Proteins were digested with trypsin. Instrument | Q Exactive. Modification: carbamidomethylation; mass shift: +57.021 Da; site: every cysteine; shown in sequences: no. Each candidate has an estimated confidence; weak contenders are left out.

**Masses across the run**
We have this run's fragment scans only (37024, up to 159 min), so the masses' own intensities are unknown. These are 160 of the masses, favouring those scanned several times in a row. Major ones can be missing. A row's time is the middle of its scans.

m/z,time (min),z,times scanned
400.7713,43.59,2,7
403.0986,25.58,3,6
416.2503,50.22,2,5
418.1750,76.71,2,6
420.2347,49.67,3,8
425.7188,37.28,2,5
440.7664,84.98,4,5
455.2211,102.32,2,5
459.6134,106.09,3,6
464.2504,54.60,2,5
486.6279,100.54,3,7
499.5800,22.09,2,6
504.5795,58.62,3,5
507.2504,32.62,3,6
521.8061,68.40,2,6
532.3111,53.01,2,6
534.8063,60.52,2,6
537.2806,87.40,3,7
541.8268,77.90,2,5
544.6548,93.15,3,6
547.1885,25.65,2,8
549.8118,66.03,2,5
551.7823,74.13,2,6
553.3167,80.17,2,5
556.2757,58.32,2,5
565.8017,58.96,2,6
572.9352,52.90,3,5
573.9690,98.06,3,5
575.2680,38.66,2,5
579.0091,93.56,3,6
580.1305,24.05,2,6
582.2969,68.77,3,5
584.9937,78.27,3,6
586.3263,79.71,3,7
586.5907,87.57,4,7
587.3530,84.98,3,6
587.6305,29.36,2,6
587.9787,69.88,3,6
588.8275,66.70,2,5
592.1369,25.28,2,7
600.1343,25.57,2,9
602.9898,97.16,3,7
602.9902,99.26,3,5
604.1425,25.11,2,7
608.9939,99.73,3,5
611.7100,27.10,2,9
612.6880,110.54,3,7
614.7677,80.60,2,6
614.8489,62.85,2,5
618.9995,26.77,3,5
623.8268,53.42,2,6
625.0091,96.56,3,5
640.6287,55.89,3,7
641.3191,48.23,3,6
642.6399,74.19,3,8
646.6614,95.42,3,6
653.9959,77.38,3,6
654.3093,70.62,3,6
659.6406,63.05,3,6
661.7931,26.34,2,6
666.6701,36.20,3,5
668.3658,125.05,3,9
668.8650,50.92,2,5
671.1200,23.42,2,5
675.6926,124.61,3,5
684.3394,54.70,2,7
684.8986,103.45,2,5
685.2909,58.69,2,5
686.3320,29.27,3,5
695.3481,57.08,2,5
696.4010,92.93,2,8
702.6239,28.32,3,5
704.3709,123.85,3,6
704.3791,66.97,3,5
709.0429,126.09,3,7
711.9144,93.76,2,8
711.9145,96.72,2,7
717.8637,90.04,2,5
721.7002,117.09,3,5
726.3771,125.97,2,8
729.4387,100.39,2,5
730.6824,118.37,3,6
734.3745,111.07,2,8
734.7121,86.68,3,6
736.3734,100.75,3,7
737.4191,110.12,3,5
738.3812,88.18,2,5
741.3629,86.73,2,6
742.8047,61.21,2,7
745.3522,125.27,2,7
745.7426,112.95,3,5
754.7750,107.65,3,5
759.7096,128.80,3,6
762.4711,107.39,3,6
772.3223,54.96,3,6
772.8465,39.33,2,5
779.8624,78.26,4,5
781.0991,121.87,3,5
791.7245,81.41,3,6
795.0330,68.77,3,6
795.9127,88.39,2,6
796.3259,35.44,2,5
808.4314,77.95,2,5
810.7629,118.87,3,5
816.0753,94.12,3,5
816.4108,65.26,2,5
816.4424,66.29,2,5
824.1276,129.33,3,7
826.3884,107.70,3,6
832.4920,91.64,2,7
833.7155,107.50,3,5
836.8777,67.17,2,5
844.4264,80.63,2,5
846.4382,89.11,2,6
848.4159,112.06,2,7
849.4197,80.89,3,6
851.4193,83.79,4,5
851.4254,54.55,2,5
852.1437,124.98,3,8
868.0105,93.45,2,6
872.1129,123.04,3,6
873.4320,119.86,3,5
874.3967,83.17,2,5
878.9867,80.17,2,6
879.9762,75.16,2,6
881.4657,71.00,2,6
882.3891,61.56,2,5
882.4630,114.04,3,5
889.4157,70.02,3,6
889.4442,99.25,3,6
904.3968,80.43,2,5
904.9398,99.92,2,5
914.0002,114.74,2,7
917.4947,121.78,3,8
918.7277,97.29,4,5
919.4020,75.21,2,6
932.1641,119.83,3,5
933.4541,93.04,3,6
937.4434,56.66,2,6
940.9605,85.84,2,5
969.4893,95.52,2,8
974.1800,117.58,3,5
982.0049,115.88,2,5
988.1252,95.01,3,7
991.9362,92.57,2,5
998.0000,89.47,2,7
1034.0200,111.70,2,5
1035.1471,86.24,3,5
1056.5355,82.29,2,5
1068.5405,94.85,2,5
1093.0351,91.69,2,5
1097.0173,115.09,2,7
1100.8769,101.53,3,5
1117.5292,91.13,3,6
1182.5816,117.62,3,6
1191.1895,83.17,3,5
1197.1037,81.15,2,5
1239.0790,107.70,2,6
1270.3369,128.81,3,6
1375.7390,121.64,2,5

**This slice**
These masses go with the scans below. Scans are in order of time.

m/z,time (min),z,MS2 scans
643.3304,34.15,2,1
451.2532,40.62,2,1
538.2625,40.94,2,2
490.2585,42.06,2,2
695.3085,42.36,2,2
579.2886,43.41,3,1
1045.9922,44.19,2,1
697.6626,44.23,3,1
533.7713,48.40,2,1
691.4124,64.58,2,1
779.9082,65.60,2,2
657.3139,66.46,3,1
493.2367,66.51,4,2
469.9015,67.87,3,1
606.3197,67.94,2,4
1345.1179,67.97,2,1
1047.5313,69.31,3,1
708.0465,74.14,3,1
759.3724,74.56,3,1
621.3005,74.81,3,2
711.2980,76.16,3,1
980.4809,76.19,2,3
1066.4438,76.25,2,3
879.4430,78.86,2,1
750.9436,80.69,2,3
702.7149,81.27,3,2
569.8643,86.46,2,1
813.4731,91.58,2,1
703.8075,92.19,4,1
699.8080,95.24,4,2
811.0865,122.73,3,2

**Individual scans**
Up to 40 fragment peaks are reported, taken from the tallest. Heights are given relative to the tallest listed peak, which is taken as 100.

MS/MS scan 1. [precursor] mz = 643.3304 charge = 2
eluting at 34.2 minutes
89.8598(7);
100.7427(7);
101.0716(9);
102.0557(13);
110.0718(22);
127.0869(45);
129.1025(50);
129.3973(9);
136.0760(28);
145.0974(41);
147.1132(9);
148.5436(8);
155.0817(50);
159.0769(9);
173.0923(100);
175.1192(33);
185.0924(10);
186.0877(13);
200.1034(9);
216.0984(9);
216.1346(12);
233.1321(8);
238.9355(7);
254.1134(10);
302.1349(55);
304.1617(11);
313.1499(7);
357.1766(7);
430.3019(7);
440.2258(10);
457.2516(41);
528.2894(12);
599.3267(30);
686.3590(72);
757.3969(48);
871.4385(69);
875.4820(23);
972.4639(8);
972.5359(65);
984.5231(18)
Peptide call: TAELNASAAPNAR [99%]
Peak labels: 102.0557: imm(E), 145.0974: a2, 155.0817: b2-H2O, 159.0769: internal AS, 173.0923: b2, 175.1192: y1, 186.0877: internal NA, 302.1349: b3, 357.1766: internal ELN, 440.2258: y4-NH3, 457.2516: y4, 528.2894: y5, 599.3267: y6, 686.3590: y7, 757.3969: y8, 871.4385: y9, 984.5231: y10

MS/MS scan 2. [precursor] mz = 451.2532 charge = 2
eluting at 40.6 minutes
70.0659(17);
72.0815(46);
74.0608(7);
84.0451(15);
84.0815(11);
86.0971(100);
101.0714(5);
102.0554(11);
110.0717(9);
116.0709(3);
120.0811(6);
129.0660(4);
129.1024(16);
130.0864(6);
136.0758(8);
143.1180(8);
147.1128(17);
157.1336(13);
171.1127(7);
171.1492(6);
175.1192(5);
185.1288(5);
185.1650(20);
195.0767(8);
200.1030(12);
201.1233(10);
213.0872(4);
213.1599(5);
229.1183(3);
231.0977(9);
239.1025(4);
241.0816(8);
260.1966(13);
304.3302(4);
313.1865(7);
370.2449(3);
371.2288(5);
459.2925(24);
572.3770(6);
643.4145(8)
Peptide call: EEAIAQLK [95%]
Peak labels: 84.0451: imm(E-H2O), 84.0815: imm(K-NH3), 86.0971: imm(L/I), 101.0714: imm(Q), 102.0554: a1, 129.1024: y1-H2O, 130.0864: y1-NH3, 147.1128: y1, 157.1336: internal AI-CO, 185.1288: internal AI, 200.1030: internal AQ, 231.0977: a2, 241.0816: b2-H2O, 260.1966: y2, 313.1865: internal IAQ, 370.2449: y3-H2O, 371.2288: y3-NH3, 459.2925: y4, 572.3770: y5, 643.4145: y6

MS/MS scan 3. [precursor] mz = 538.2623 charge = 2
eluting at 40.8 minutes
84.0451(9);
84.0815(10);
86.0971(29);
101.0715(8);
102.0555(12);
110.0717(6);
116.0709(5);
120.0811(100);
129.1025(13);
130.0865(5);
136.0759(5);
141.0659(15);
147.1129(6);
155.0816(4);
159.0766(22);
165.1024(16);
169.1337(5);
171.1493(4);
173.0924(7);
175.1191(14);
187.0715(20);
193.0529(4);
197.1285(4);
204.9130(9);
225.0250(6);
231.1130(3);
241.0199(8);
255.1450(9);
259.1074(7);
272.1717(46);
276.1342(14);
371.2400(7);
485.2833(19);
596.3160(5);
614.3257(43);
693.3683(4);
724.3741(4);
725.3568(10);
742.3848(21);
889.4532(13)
Peptide call: GEFQENVPR [99%]
Peak labels: 84.0451: imm(E-H2O), 101.0715: imm(Q), 102.0555: imm(E), 120.0811: imm(F), 159.0766: a2, 169.1337: internal VP-CO, 175.1191: y1, 187.0715: b2, 197.1285: internal VP, 255.1450: y2-NH3, 272.1717: y2, 276.1342: internal FQ, 371.2400: y3, 485.2833: y4, 596.3160: y5-H2O, 614.3257: y5, 724.3741: y6-H2O, 725.3568: y6-NH3, 742.3848: y6, 889.4532: y7

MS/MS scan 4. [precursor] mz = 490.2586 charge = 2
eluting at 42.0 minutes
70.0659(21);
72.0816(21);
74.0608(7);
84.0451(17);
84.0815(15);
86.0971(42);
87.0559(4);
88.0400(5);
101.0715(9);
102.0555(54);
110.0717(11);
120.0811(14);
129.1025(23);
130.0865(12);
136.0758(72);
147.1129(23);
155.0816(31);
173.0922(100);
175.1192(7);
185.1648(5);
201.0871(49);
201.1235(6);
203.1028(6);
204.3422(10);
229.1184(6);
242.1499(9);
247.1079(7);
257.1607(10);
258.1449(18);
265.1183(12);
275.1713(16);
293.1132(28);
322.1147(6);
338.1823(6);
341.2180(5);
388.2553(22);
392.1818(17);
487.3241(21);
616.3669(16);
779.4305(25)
Peptide call: AEYEVLQK [99%]
Peak labels: 72.0816: imm(V), 84.0451: imm(E-H2O), 84.0815: imm(K-NH3), 86.0971: imm(L/I), 101.0715: imm(Q), 102.0555: imm(E), 129.1025: y1-H2O, 130.0865: y1-NH3, 136.0758: imm(Y), 147.1129: y1, 173.0922: a2, 201.0871: b2, 201.1235: internal EV-CO, 229.1184: internal EV, 242.1499: internal LQ, 257.1607: y2-H2O, 258.1449: y2-NH3, 265.1183: internal EY-CO, 275.1713: y2, 293.1132: internal EY, 341.2180: internal VLQ, 388.2553: y3, 392.1818: internal YEV, 487.3241: y4, 616.3669: y5, 779.4305: y6

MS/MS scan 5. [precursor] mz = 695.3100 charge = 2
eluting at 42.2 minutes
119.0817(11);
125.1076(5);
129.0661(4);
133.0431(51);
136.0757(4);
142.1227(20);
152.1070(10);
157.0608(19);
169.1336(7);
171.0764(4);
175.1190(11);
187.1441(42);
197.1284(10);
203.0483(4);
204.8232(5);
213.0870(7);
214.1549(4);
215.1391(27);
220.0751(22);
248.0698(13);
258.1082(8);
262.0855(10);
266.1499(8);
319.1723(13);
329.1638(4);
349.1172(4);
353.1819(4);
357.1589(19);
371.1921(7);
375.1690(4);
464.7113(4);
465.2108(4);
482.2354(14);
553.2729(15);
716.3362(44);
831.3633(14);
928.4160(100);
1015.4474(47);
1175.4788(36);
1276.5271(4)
Peptide call: LTCSPDYAYGSR [99%]
Peak labels: 133.0431: imm(C(cam)), 136.0757: imm(Y), 175.1190: y1, 187.1441: a2, 197.1284: b2-H2O, 213.0870: internal PD, 215.1391: b2, 220.0751: internal CS-CO, 248.0698: internal CS, 262.0855: internal TC, 319.1723: y3, 349.1172: internal TCS, 357.1589: b3-H2O, 375.1690: b3, 464.7113: y8(2+), 465.2108: y4-NH3, 482.2354: y4, 553.2729: y5, 716.3362: y6, 831.3633: y7, 928.4160: y8, 1015.4474: y9, 1175.4788: y10, 1276.5271: y11

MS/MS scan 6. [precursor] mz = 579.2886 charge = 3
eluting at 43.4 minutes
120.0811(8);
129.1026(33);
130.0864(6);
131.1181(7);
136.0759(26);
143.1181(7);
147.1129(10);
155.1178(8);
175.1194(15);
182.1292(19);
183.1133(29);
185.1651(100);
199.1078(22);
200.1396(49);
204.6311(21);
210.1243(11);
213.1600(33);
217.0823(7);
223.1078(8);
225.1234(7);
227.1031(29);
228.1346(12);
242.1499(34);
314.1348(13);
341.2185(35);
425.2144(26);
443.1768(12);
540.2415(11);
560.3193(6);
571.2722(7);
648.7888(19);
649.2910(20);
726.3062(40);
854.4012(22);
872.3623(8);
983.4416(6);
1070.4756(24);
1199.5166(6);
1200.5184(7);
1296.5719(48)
Peptide call: VLQVPESEKGEDYSR [99%]
Peak labels: 136.0759: imm(Y), 175.1194: y1, 185.1651: a2, 199.1078: internal PE-CO, 200.1396: internal QV-CO, 213.1600: b2, 217.0823: internal ES, 227.1031: internal PE, 228.1346: internal QV, 242.1499: internal LQ, 314.1348: internal PES, 341.2185: b3, 425.2144: y3, 443.1768: internal PESE, 540.2415: y4, 571.2722: internal PESEK, 648.7888: y11(2+), 649.2910: y11(2+) isotope, 726.3062: y6, 854.4012: y7, 983.4416: y8, 1070.4756: y9, 1199.5166: y10, 1200.5184: y10 isotope, 1296.5719: y11

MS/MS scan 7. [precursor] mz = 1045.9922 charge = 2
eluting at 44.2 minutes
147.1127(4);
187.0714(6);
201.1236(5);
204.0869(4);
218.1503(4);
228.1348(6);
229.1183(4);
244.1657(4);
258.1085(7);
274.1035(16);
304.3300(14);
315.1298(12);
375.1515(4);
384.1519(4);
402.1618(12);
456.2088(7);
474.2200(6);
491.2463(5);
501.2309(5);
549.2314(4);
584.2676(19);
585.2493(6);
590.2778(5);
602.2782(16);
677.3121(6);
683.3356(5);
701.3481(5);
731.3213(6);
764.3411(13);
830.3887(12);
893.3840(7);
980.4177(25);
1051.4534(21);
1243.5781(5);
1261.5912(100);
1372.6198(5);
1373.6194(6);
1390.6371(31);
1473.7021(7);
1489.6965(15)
Peptide call: VTSGEQVEPLASESSEQDAK [99%]
Peak labels: 147.1127: y1, 187.0714: internal GE, 201.1236: b2, 218.1503: y2, 228.1348: internal QV, 229.1183: internal VE, 258.1085: internal EQ, 274.1035: internal SGE, 315.1298: internal GEQ, 375.1515: internal TSGE, 402.1618: internal SGEQ, 456.2088: b5-H2O, 474.2200: b5, 584.2676: b6-H2O, 585.2493: b6-NH3, 590.2778: y5, 602.2782: b6, 677.3121: y6, 683.3356: b7-H2O, 701.3481: b7, 764.3411: y7, 830.3887: b8, 893.3840: y8, 980.4177: y9, 1051.4534: y10, 1243.5781: y12-H2O, 1261.5912: y12, 1372.6198: y13-H2O, 1373.6194: y13-NH3, 1390.6371: y13, 1489.6965: y14

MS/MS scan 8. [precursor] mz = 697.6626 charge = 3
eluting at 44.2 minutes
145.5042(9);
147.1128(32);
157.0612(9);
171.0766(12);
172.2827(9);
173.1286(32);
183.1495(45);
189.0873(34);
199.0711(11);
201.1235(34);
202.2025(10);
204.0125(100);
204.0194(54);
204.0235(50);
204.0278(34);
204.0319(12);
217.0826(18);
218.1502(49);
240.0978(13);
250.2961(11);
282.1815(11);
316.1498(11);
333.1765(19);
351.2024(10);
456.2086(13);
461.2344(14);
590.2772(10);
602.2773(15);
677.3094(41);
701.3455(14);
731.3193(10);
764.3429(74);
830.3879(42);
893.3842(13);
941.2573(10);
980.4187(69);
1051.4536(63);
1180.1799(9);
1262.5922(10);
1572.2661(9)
The same neutral mass as scan 7, at another charge and at about the same time. Recurring here: scan 7's y1, y2, y5, y6, y7, y8, y9 and y10.
Peptide call: VTSGEQVEPLASESSEQDAK [99%]
Peak labels: 147.1128: y1, 171.0766: internal TS-H2O, 173.1286: a2, 189.0873: internal TS, 199.0711: internal SE-H2O, 201.1235: b2, 217.0826: internal SE, 218.1502: y2, 282.1815: internal PLA, 316.1498: y3-NH3, 333.1765: y3, 456.2086: b5-H2O, 461.2344: y4, 590.2772: y5, 602.2773: b6, 677.3094: y6, 701.3455: b7, 764.3429: y7, 830.3879: b8, 893.3842: y8, 980.4187: y9, 1051.4536: y10

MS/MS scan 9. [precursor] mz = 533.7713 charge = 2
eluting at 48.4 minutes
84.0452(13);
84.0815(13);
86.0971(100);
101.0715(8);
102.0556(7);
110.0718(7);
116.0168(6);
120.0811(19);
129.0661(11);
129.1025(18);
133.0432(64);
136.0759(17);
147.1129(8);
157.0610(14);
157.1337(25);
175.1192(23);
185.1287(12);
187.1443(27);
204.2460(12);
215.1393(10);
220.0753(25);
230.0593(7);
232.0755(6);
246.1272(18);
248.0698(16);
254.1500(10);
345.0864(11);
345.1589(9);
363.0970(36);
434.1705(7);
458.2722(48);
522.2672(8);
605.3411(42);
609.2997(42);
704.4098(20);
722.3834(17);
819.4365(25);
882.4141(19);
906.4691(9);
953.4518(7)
Peptide call: LACLSSPYR [95%]
Peak labels: 86.0971: imm(L/I), 133.0432: imm(C(cam)), 136.0759: imm(Y), 157.1337: a2, 175.1192: y1, 185.1287: b2, 345.1589: b3, 522.2672: y4, 609.2997: y5, 722.3834: y6, 882.4141: y7, 953.4518: y8
Another precursor seems to contribute: CSDVFPVSR, charge 2, m/z 533.75; its peaks: 248.0698: b2, 363.0970: b3, 458.2722: y4, 605.3411: y5, 704.4098: y6, 819.4365: y7, 906.4691: y8

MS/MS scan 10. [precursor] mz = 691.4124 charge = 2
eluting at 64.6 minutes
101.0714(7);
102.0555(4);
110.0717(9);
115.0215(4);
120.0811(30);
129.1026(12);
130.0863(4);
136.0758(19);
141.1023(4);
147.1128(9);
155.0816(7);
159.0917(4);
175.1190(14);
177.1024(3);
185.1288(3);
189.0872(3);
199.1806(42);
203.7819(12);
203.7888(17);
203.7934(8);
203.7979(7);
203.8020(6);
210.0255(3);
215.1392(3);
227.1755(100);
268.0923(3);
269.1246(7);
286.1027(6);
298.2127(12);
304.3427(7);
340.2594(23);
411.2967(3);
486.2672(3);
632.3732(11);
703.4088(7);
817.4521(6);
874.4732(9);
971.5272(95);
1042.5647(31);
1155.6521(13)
Peptide call: ILIAPGNAGTVSIR [99%]
Peak labels: 155.0816: internal PG, 175.1190: y1, 185.1288: internal IA, 199.1806: a2, 227.1755: b2, 269.1246: internal PGN, 298.2127: internal LIA, 340.2594: b3, 411.2967: b4, 486.2672: y10(2+), 632.3732: y6, 703.4088: y7, 817.4521: y8, 874.4732: y9, 971.5272: y10, 1042.5647: y11, 1155.6521: y12

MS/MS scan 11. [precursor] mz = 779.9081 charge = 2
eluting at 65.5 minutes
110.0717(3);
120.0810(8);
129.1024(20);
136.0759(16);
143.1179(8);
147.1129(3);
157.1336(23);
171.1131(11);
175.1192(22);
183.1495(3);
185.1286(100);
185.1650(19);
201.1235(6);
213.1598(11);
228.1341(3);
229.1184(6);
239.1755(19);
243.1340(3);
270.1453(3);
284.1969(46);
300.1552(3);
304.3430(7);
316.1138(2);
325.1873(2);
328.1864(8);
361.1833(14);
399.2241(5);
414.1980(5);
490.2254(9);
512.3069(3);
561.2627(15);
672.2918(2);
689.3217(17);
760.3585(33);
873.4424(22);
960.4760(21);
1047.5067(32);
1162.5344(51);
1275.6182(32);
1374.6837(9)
Peptide call: IAVLDSSLAQAEGER [99%]
Peak labels: 143.1179: internal AV-CO, 157.1336: a2, 171.1131: internal AV, 175.1192: y1, 185.1286: b2, 185.1650: internal VL-CO, 201.1235: internal SL, 213.1598: internal VL, 229.1184: internal LD, 284.1969: b3, 316.1138: internal EGE, 328.1864: internal VLD, 361.1833: y3, 399.2241: internal AVLD, 490.2254: y4, 512.3069: b5, 561.2627: y5, 672.2918: y6-NH3, 689.3217: y6, 760.3585: y7, 873.4424: y8, 960.4760: y9, 1047.5067: y10, 1162.5344: y11, 1275.6182: y12, 1374.6837: y13

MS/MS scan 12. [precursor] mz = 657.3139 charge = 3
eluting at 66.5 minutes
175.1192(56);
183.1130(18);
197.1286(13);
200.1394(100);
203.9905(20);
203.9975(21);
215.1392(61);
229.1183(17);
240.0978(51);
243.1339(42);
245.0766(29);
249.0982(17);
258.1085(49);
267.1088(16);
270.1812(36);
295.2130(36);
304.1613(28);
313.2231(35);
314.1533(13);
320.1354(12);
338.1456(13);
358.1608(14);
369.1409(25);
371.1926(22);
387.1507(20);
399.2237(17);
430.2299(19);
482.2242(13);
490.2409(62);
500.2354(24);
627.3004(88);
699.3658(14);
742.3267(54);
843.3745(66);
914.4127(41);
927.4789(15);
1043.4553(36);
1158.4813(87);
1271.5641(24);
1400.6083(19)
Peptide call: AKLEQEIDEATDHWER [99%]
Peak labels: 175.1192: y1, 183.1130: b2-NH3, 200.1394: b2, 215.1392: internal LE-CO, 229.1183: internal ID, 240.0978: internal EQ-H2O, 243.1339: internal LE, 245.0766: internal DE, 258.1085: internal EQ, 295.2130: b3-H2O, 304.1613: y2, 313.2231: b3, 314.1533: y4(2+), 358.1608: internal EID, 369.1409: internal EQE-H2O, 371.1926: internal LEQ, 387.1507: internal EQE, 490.2409: y3, 500.2354: internal LEQE, 627.3004: y4, 699.3658: b6, 742.3267: y5, 843.3745: y6, 914.4127: y7, 927.4789: b8, 1043.4553: y8, 1158.4813: y9, 1271.5641: y10, 1400.6083: y11

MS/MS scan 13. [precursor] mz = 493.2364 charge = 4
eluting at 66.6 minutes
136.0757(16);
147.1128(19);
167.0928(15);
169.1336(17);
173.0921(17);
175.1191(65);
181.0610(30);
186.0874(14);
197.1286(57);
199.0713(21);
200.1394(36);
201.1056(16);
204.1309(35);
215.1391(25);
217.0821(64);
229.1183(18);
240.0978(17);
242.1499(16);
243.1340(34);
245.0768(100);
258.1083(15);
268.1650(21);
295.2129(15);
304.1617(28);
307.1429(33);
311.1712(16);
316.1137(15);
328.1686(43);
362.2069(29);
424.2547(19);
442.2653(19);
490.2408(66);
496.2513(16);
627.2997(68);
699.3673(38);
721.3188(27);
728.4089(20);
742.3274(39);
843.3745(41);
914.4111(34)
The same neutral mass as scan 12, in a different charge state and at about the same time. Recurring here: scan 12's b6, y1, y2, y3, y4, y5, y6 and y7.
Peptide call: AKLEQEIDEATDHWER [99%]
Peak labels: 175.1191: y1, 200.1394: b2, 295.2129: b3-H2O, 304.1617: y2, 316.1137: internal DEA, 424.2547: b4-H2O, 442.2653: b4, 490.2408: y3, 627.2997: y4, 699.3673: b6, 742.3274: y5, 843.3745: y6, 914.4111: y7

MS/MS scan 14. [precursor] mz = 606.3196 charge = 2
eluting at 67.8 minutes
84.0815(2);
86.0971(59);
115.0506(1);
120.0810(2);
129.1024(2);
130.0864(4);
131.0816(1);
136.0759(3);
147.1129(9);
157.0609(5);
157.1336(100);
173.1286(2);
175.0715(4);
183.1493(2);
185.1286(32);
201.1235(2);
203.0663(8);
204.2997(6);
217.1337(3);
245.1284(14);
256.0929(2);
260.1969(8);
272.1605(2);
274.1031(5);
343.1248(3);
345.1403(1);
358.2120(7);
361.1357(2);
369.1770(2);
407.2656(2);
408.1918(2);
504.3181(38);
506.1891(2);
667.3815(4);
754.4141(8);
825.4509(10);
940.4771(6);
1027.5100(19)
Peptide call: none found

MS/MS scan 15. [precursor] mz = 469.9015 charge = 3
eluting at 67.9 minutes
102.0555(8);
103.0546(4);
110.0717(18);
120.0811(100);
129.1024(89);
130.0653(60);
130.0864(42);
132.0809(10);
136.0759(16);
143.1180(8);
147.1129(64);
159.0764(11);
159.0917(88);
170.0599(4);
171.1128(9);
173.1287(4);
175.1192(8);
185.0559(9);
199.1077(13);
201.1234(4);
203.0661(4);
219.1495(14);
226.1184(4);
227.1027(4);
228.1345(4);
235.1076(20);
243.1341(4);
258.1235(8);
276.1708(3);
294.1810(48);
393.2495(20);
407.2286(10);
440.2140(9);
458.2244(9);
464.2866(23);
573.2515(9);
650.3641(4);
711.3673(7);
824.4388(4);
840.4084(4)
Peptide call: DDKVDANWAVFK [99%]
Peak labels: 120.0811: imm(F), 129.1024: y1-H2O, 130.0864: y1-NH3, 143.1180: internal AV-CO, 147.1129: y1, 159.0917: imm(W), 171.1128: internal AV, 203.0661: a2, 258.1235: internal WA, 276.1708: y2-H2O, 294.1810: y2, 393.2495: y3, 440.2140: b4-H2O, 458.2244: b4, 464.2866: y4, 573.2515: b5, 650.3641: y5

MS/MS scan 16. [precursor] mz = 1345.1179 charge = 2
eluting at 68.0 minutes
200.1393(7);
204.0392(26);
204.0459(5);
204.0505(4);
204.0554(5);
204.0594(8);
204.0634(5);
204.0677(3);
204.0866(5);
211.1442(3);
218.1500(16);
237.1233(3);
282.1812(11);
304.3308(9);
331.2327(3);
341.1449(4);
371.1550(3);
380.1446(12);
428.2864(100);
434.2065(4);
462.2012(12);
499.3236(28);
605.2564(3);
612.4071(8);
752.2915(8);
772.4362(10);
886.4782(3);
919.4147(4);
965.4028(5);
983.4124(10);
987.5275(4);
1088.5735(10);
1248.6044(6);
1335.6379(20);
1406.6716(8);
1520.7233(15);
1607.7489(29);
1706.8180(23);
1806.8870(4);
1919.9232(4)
Peptide call: TYDAATM[+15.9949]NVVSNASCTTNCLAPLAK [99%]
Peak labels: 200.1393: y2-H2O, 211.1442: internal PL, 218.1500: y2, 237.1233: a2, 282.1812: internal LAP, 331.2327: y3, 380.1446: b3, 428.2864: y4, 462.2012: internal TM[+15.9949]NV, 499.3236: y5, 605.2564: b6-H2O, 612.4071: y6, 752.2915: b7-H2O, 772.4362: y7, 886.4782: y8, 919.4147: b9-CH4SO, 965.4028: b9-H2O, 983.4124: b9, 987.5275: y9, 1088.5735: y10, 1248.6044: y11, 1335.6379: y12, 1406.6716: y13, 1520.7233: y14, 1607.7489: y15, 1706.8180: y16, 1919.9232: y18

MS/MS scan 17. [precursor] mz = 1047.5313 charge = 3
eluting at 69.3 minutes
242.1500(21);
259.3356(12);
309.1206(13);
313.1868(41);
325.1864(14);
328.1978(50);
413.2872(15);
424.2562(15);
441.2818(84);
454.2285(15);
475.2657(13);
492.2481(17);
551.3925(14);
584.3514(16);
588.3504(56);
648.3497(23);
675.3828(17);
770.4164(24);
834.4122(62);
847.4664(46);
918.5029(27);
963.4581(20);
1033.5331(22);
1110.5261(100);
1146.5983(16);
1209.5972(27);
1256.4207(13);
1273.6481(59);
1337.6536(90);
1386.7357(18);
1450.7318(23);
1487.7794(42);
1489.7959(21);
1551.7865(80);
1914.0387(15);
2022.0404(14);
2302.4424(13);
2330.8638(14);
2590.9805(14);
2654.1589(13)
Peptide call: KAQIFSTAADNQNTVTIQVFEGERPM[+15.9949]TK [99%]
Peak labels: 242.1500: internal QI, 313.1868: internal AQI, 328.1978: b3, 413.2872: a4, 424.2562: b4-NH3, 441.2818: b4, 492.2481: y4, 584.3514: y5-CH4SO, 588.3504: b5, 648.3497: y5, 675.3828: b6, 770.4164: y7-CH4SO, 834.4122: y7, 847.4664: b8, 918.5029: b9, 963.4581: y8, 1033.5331: b10, 1110.5261: y9, 1209.5972: y10, 1273.6481: y11-CH4SO, 1337.6536: y11, 1386.7357: y12-CH4SO, 1450.7318: y12, 1487.7794: y13-CH4SO, 1551.7865: y13

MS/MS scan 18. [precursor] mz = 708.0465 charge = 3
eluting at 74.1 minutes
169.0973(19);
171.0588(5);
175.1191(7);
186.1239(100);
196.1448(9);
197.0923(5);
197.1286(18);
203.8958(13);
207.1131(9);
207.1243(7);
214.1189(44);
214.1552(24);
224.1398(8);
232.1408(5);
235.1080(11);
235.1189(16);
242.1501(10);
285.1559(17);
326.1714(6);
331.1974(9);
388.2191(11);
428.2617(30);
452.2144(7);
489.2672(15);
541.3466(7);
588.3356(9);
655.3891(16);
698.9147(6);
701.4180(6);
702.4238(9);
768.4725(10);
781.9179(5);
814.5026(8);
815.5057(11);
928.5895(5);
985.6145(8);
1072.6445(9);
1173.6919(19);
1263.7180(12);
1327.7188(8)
Peptide call: NVAYLPHGQNM[+15.9949]LLNLPVGR [99%]
Peak labels: 175.1191: y1, 186.1239: a2, 197.0923: b2-NH3, 197.1286: internal PV, 207.1131: internal AY-CO, 207.1243: internal PH-CO, 214.1189: b2, 232.1408: y2, 235.1080: internal AY, 235.1189: internal PH, 285.1559: b3, 428.2617: y4, 541.3466: y5, 655.3891: y6, 768.4725: y7, 1263.7180: y12-CH4SO, 1327.7188: y12
Another precursor seems to contribute: QLTSGLLLVTGPSK, charge 2, m/z 707.42; its peaks: 242.1501: b2, 331.1974: y3, 388.2191: y4, 489.2672: y5, 588.3356: y6, 701.4180: y7, 814.5026: y8

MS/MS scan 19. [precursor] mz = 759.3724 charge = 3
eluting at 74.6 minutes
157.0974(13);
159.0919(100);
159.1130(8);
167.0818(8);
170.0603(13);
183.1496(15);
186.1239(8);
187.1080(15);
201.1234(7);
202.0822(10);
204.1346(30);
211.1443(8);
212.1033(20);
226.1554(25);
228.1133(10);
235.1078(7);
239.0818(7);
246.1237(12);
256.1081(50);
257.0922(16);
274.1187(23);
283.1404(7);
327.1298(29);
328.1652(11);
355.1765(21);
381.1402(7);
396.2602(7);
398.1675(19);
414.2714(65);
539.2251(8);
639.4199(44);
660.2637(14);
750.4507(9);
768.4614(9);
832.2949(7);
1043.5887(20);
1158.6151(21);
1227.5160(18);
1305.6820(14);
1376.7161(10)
Peptide call: WSVSNPNDAFDFQEPKPIGK [99%]
Peak labels: 159.0919: imm(W), 159.1130: y3(2+), 183.1496: internal PI-CO, 186.1239: y2-H2O, 187.1080: y2-NH3, 202.0822: internal SN, 204.1346: y2, 211.1443: internal PI, 212.1033: internal NP, 226.1554: internal PK, 246.1237: a2, 256.1081: b2-H2O, 274.1187: b2, 327.1298: internal PND, 355.1765: b3-H2O, 396.2602: y4-H2O, 398.1675: internal PNDA, 414.2714: y4, 639.4199: y6, 660.2637: internal PNDAFD, 750.4507: y7-H2O, 768.4614: y7, 1043.5887: y9, 1158.6151: y10, 1305.6820: y11, 1376.7161: y12

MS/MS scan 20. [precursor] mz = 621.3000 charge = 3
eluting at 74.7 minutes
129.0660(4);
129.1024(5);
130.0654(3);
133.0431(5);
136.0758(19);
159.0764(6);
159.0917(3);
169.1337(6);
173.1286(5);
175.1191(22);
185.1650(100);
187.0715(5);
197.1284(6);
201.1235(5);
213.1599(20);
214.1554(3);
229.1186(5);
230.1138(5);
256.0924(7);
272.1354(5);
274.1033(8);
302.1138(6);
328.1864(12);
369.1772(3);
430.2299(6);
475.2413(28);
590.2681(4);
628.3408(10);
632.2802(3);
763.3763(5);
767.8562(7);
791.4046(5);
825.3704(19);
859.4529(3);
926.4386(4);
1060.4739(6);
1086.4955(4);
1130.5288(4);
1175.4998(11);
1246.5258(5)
Peptide call: VIDASLCEDLRDWNR [99%]
Peak labels: 133.0431: imm(C(cam)), 159.0764: internal AS, 159.0917: imm(W), 173.1286: internal SL-CO, 175.1191: y1, 185.1650: a2, 187.0715: internal DA, 201.1235: internal SL, 213.1599: b2, 229.1186: internal ID, 256.0924: internal DAS-H2O, 272.1354: y2-NH3, 274.1033: internal DAS, 302.1138: internal DW, 328.1864: b3, 430.2299: y6(2+), 475.2413: y3, 590.2681: y4, 632.2802: y9(2+), 767.8562: y12(2+), 825.3704: y13(2+), 859.4529: y6, 1086.4955: y8-NH3, 1246.5258: y9-NH3

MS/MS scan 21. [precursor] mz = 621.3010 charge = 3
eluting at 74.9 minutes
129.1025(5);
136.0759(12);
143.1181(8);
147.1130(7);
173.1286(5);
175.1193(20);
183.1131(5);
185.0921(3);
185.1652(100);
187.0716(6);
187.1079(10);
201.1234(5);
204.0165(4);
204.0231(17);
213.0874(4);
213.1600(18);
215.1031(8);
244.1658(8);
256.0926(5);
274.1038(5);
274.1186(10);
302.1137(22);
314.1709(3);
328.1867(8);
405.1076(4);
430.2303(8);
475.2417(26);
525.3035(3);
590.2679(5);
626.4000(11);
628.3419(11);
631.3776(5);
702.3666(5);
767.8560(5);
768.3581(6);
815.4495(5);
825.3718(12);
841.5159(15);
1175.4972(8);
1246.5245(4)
Same precursor as scan 20 and at about the same time. The peaks in common include scan 20's b2, b3, y1, y3, y4, y6(2+), y12(2+) and y13(2+).
Peptide call: VIDASLCEDLRDWNR [90%]
Peak labels: 173.1286: internal SL-CO, 175.1193: y1, 183.1131: internal SL-H2O, 185.1652: a2, 187.0716: internal DA, 201.1234: internal SL, 213.1600: b2, 256.0926: internal DAS-H2O, 274.1038: internal DAS, 274.1186: internal DW-CO, 302.1137: internal DW, 328.1867: b3, 405.1076: internal CED, 430.2303: y6(2+), 475.2417: y3, 590.2679: y4, 767.8560: y12(2+), 768.3581: y12(2+) isotope, 825.3718: y13(2+), 1246.5245: y9-NH3

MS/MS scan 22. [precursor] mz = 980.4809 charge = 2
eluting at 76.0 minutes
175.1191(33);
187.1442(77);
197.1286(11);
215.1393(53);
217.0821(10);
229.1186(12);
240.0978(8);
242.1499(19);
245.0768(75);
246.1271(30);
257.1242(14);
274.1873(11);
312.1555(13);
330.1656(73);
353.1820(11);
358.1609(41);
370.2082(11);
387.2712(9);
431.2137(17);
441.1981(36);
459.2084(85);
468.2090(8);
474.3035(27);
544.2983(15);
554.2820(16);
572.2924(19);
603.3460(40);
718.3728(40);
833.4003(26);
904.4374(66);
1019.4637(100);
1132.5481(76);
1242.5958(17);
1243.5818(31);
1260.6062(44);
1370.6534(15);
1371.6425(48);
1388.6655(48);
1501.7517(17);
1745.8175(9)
Peptide call: TLDEIQQLDADDESLVR [99%]
Peak labels: 175.1191: y1, 187.1442: a2, 197.1286: b2-H2O, 215.1393: b2, 217.0821: internal ES, 229.1186: internal LD, 242.1499: internal IQ, 245.0768: internal DE, 257.1242: internal QQ, 274.1873: y2, 312.1555: b3-H2O, 330.1656: b3, 358.1609: internal LDE, 370.2082: internal IQQ, 387.2712: y3, 431.2137: a4, 441.1981: b4-H2O, 459.2084: b4, 474.3035: y4, 544.2983: a5, 554.2820: b5-H2O, 572.2924: b5, 603.3460: y5, 718.3728: y6, 833.4003: y7, 904.4374: y8, 1019.4637: y9, 1132.5481: y10, 1242.5958: b11, 1243.5818: y11-NH3, 1260.6062: y11, 1370.6534: y12-H2O, 1371.6425: y12-NH3, 1388.6655: y12, 1501.7517: y13, 1745.8175: y15

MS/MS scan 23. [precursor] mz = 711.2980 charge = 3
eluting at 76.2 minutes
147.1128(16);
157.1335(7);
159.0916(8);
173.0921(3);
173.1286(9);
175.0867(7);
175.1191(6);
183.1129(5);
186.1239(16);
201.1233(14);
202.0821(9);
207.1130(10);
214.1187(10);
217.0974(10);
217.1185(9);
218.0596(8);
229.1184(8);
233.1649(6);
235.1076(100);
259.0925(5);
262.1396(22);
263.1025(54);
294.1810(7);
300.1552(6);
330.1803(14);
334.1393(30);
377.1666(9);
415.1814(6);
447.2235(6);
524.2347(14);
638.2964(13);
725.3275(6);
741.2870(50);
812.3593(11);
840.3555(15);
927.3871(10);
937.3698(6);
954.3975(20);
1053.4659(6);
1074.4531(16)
Peptide call: DFALDDSGEEVNVGCFDDK [99%]
Peak labels: 147.1128: y1, 186.1239: internal VN-CO, 201.1233: internal LD-CO, 214.1187: internal VN, 218.0596: internal GC, 229.1184: internal LD, 235.1076: a2, 259.0925: internal EE, 262.1396: y2, 263.1025: b2, 300.1552: internal ALD, 334.1393: b3, 377.1666: y3, 415.1814: internal ALDD, 447.2235: b4, 524.2347: y4, 741.2870: y6, 840.3555: y7, 937.3698: y8-NH3, 954.3975: y8, 1053.4659: y9

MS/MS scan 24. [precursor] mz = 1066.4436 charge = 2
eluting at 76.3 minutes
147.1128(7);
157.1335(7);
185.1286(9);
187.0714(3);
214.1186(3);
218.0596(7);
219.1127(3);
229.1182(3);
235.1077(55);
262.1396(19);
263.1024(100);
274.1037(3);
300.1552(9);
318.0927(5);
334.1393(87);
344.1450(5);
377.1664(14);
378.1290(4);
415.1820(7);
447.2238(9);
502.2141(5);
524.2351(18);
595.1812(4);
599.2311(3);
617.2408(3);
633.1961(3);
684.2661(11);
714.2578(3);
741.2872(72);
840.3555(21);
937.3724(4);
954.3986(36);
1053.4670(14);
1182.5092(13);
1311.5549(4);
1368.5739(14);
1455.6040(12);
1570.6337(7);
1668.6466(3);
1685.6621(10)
The same neutral mass as scan 23, at another charge and at about the same time. The peaks in common include that scan's y1, y2, y3, y4, y6, y7, y8 and y9.
Peptide call: DFALDDSGEEVNVGCFDDK [99%]
Peak labels: 147.1128: y1, 157.1335: internal AL-CO, 185.1286: internal AL, 187.0714: internal GE, 214.1186: internal VN, 218.0596: internal GC, 219.1127: internal FA, 229.1182: internal LD, 235.1077: a2, 262.1396: y2, 263.1024: b2, 274.1037: internal SGE, 300.1552: internal ALD, 318.0927: internal DDS, 334.1393: b3, 344.1450: internal LDD, 377.1664: y3, 378.1290: internal FDD, 415.1820: internal ALDD, 447.2238: b4, 524.2351: y4, 684.2661: y5, 741.2872: y6, 840.3555: y7, 937.3724: y8-NH3, 954.3986: y8, 1053.4670: y9, 1182.5092: y10, 1311.5549: y11, 1368.5739: y12, 1455.6040: y13, 1570.6337: y14, 1668.6466: y15-NH3, 1685.6621: y15

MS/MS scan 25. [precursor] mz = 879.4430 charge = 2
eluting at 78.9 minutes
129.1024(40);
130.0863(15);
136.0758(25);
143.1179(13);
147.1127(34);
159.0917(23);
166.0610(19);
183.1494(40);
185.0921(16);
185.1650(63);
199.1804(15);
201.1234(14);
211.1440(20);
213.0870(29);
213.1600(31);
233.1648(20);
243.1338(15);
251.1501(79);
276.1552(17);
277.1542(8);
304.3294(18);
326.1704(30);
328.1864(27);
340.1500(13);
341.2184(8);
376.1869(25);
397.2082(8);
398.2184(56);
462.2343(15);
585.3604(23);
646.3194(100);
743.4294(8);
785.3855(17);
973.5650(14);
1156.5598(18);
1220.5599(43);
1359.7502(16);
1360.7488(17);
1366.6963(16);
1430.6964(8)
Peptide call: LVDPLGEM[+15.9949]LQPSWEK [99%]
Peak labels: 129.1024: y1-H2O, 130.0863: y1-NH3, 147.1127: y1, 159.0917: imm(W), 185.1650: a2, 213.1600: b2, 276.1552: y2, 326.1704: internal DPL, 328.1864: b3, 397.2082: internal PLGE, 462.2343: y3, 646.3194: y5, 1156.5598: y10-CH4SO, 1220.5599: y10, 1366.6963: y12-CH4SO, 1430.6964: y12

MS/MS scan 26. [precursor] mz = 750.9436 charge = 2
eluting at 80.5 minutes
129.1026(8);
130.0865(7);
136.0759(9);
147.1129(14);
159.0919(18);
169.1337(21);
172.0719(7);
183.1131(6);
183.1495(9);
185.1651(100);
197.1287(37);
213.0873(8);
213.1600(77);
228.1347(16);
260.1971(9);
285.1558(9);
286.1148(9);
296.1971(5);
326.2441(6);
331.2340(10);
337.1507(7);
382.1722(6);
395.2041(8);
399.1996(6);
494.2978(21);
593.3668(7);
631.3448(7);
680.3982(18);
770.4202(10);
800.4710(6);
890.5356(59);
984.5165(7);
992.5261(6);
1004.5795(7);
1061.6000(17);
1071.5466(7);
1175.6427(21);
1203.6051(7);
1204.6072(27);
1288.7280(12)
Peptide call: LVINGNPISVYALK [99%]
Peak labels: 129.1026: y1-H2O, 130.0865: y1-NH3, 136.0759: imm(Y), 147.1129: y1, 172.0719: internal NG, 185.1651: a2, 213.1600: b2, 228.1347: internal IN, 260.1971: y2, 285.1558: internal ING, 286.1148: internal NGN, 326.2441: b3, 331.2340: y3, 399.1996: internal INGN, 494.2978: y4, 593.3668: y5, 631.3448: internal PISVYA, 680.3982: y6, 890.5356: y8, 1004.5795: y9, 1061.6000: y10, 1175.6427: y11, 1288.7280: y12

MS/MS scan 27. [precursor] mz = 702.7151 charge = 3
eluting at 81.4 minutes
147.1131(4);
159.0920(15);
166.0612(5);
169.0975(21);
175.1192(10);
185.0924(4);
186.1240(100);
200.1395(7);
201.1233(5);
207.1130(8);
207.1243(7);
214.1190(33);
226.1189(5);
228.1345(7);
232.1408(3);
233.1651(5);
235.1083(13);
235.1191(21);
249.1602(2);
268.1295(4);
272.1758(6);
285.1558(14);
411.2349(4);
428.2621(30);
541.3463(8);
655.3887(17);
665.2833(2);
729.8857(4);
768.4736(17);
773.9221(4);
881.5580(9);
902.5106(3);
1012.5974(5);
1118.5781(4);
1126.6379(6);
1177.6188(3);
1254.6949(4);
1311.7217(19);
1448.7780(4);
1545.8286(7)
Against scan 18, this peptide measures about 15.99 Da lighter. Shared peaks include scan 18's b2, b3, y1, y2, y4, y5, y6 and y7. Moved by the same mass: scan 18's y12 to 1311.7217.
Peptide call: NVAYLPHGQNMLLNLPVGR [99%]
Peak labels: 175.1192: y1, 186.1240: a2, 200.1395: internal LN-CO, 207.1130: internal AY-CO, 207.1243: internal PH-CO, 214.1190: b2, 228.1345: internal LN, 232.1408: y2, 235.1083: internal AY, 235.1191: internal PH, 268.1295: b3-NH3, 285.1558: b3, 411.2349: y4-NH3, 428.2621: y4, 541.3463: y5, 655.3887: y6, 665.2833: internal PHGQNM, 768.4736: y7, 881.5580: y8, 1012.5974: y9, 1126.6379: y10, 1254.6949: y11, 1311.7217: y12, 1448.7780: y13, 1545.8286: y14

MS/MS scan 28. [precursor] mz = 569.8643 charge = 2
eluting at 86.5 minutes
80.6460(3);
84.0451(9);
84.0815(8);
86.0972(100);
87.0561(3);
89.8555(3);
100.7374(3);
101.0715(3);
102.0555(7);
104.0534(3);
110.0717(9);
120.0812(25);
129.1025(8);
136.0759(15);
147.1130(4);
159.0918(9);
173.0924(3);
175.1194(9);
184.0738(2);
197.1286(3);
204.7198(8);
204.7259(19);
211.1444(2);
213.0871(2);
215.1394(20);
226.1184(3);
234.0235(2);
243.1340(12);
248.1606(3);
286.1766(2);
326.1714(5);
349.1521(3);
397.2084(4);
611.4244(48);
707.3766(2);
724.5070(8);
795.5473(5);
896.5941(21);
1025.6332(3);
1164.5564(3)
Peptide call: LETAIPLLLR [99%]
Peak labels: 84.0451: imm(E-H2O), 86.0972: imm(L/I), 102.0555: imm(E), 173.0924: internal TA, 175.1194: y1, 211.1444: internal IP, 215.1394: a2, 243.1340: b2, 286.1766: internal TAI, 326.1714: b3-H2O, 397.2084: b4-H2O, 611.4244: y5, 724.5070: y6, 795.5473: y7, 896.5941: y8, 1025.6332: y9

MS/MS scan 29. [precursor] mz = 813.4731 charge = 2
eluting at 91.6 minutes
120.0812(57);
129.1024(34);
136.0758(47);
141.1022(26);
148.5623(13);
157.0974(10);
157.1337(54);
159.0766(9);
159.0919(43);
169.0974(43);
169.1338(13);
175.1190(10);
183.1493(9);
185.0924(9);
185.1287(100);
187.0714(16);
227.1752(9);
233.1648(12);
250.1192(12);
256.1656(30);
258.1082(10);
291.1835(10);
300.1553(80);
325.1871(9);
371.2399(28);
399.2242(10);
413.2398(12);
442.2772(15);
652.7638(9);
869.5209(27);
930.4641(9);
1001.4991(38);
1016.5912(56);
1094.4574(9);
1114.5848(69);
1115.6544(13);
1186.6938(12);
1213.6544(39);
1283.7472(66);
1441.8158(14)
Peptide call: AIASPAVFNSLLAPVR [99%]
Peak labels: 120.0812: imm(F), 141.1022: internal PA-CO, 157.0974: internal SP-CO, 157.1337: a2, 159.0766: internal AS, 169.0974: internal PA, 175.1190: y1, 185.0924: internal SP, 185.1287: b2, 227.1752: internal LL, 256.1656: b3, 325.1871: b4-H2O, 371.2399: y3, 442.2772: y4, 869.5209: y8, 1016.5912: y9, 1115.6544: y10, 1186.6938: y11, 1283.7472: y12, 1441.8158: y14

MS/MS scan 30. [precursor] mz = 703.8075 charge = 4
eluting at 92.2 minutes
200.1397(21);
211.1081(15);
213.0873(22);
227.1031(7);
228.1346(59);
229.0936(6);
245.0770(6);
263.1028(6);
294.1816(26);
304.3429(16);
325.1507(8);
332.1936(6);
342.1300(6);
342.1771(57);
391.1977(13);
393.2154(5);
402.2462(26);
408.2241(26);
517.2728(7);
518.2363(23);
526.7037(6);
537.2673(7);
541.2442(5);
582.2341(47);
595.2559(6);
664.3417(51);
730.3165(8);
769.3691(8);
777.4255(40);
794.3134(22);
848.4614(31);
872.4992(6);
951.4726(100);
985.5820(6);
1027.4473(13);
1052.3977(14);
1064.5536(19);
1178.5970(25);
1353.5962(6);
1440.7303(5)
Peptide call: YRM[+15.9949]DPDEEFDEDSLRDFVENFK [90%]
Peak labels: 294.1816: y2, 342.1300: internal PDE, 391.1977: y3-NH3, 408.2241: y3, 518.2363: b4-CH4SO, 526.7037: b8(2+), 537.2673: y4, 582.2341: b4, 730.3165: b6-CH4SO, 794.3134: b6, 1052.3977: b8

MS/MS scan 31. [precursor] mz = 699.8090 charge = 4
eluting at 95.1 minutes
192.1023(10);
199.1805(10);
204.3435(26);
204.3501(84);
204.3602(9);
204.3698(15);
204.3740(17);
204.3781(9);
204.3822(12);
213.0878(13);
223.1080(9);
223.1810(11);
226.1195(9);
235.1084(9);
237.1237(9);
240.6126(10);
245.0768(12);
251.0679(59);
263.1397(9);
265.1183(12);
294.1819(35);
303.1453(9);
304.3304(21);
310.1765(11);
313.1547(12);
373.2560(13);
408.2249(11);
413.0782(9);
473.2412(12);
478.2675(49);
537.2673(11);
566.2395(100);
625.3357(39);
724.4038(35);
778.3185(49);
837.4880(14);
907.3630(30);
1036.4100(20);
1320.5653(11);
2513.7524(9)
Compared with scan 30, this peptide measures about 15.99 Da lighter. Shared peaks include scan 30's y2, y3 and y4. Shifted by that mass: that scan's b4 to 566.2395, b6 to 778.3185, b8 to 1036.4100.
Peptide call: YRMDPDEEFDEDSLRDFVENFK [90%]
Peak labels: 294.1819: y2, 303.1453: b2-NH3, 408.2249: y3, 537.2673: y4, 566.2395: b4, 778.3185: b6, 907.3630: b7, 1036.4100: b8

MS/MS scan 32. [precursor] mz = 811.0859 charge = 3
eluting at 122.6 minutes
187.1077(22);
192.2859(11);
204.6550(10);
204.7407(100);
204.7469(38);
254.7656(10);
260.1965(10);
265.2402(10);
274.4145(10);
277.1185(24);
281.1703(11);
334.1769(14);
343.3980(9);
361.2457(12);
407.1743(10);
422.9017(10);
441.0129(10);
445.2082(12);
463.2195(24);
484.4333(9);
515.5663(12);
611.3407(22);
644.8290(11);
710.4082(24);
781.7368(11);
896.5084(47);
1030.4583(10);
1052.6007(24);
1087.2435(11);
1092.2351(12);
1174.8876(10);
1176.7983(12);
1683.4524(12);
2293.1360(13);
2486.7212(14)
Peptide call: SVFEVASSDLVNMGVSVVSYTIK [90%]
Peak labels: 187.1077: b2, 260.1965: y2, 334.1769: b3, 361.2457: y3, 445.2082: b4-H2O, 463.2195: b4, 611.3407: y5, 710.4082: y6, 896.5084: y8, 1052.6007: y10

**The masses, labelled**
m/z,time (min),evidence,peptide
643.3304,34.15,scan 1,TAELNASAAPNAR
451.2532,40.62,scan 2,EEAIAQLK
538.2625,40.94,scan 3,GEFQENVPR
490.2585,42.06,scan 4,AEYEVLQK
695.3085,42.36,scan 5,LTCSPDYAYGSR
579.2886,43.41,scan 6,VLQVPESEKGEDYSR
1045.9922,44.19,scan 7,VTSGEQVEPLASESSEQDAK
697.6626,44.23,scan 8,VTSGEQVEPLASESSEQDAK
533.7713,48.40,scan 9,LACLSSPYR
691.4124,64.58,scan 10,ILIAPGNAGTVSIR
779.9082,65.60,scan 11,IAVLDSSLAQAEGER
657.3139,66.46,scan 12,AKLEQEIDEATDHWER
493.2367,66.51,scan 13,AKLEQEIDEATDHWER
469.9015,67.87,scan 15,DDKVDANWAVFK
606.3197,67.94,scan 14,unknown
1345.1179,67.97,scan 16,TYDAATM[+15.9949]NVVSNASCTTNCLAPLAK
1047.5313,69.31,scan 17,KAQIFSTAADNQNTVTIQVFEGERPM[+15.9949]TK
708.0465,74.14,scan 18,NVAYLPHGQNM[+15.9949]LLNLPVGR
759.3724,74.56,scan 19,WSVSNPNDAFDFQEPKPIGK
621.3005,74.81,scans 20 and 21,VIDASLCEDLRDWNR
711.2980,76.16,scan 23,DFALDDSGEEVNVGCFDDK
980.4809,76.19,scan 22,TLDEIQQLDADDESLVR
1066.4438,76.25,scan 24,DFALDDSGEEVNVGCFDDK
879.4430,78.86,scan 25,LVDPLGEM[+15.9949]LQPSWEK
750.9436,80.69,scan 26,LVINGNPISVYALK
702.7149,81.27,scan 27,NVAYLPHGQNMLLNLPVGR
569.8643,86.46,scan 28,LETAIPLLLR
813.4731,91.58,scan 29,AIASPAVFNSLLAPVR
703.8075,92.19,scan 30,YRM[+15.9949]DPDEEFDEDSLRDFVENFK
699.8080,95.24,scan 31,YRMDPDEEFDEDSLRDFVENFK
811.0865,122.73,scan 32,SVFEVASSDLVNMGVSVVSYTIK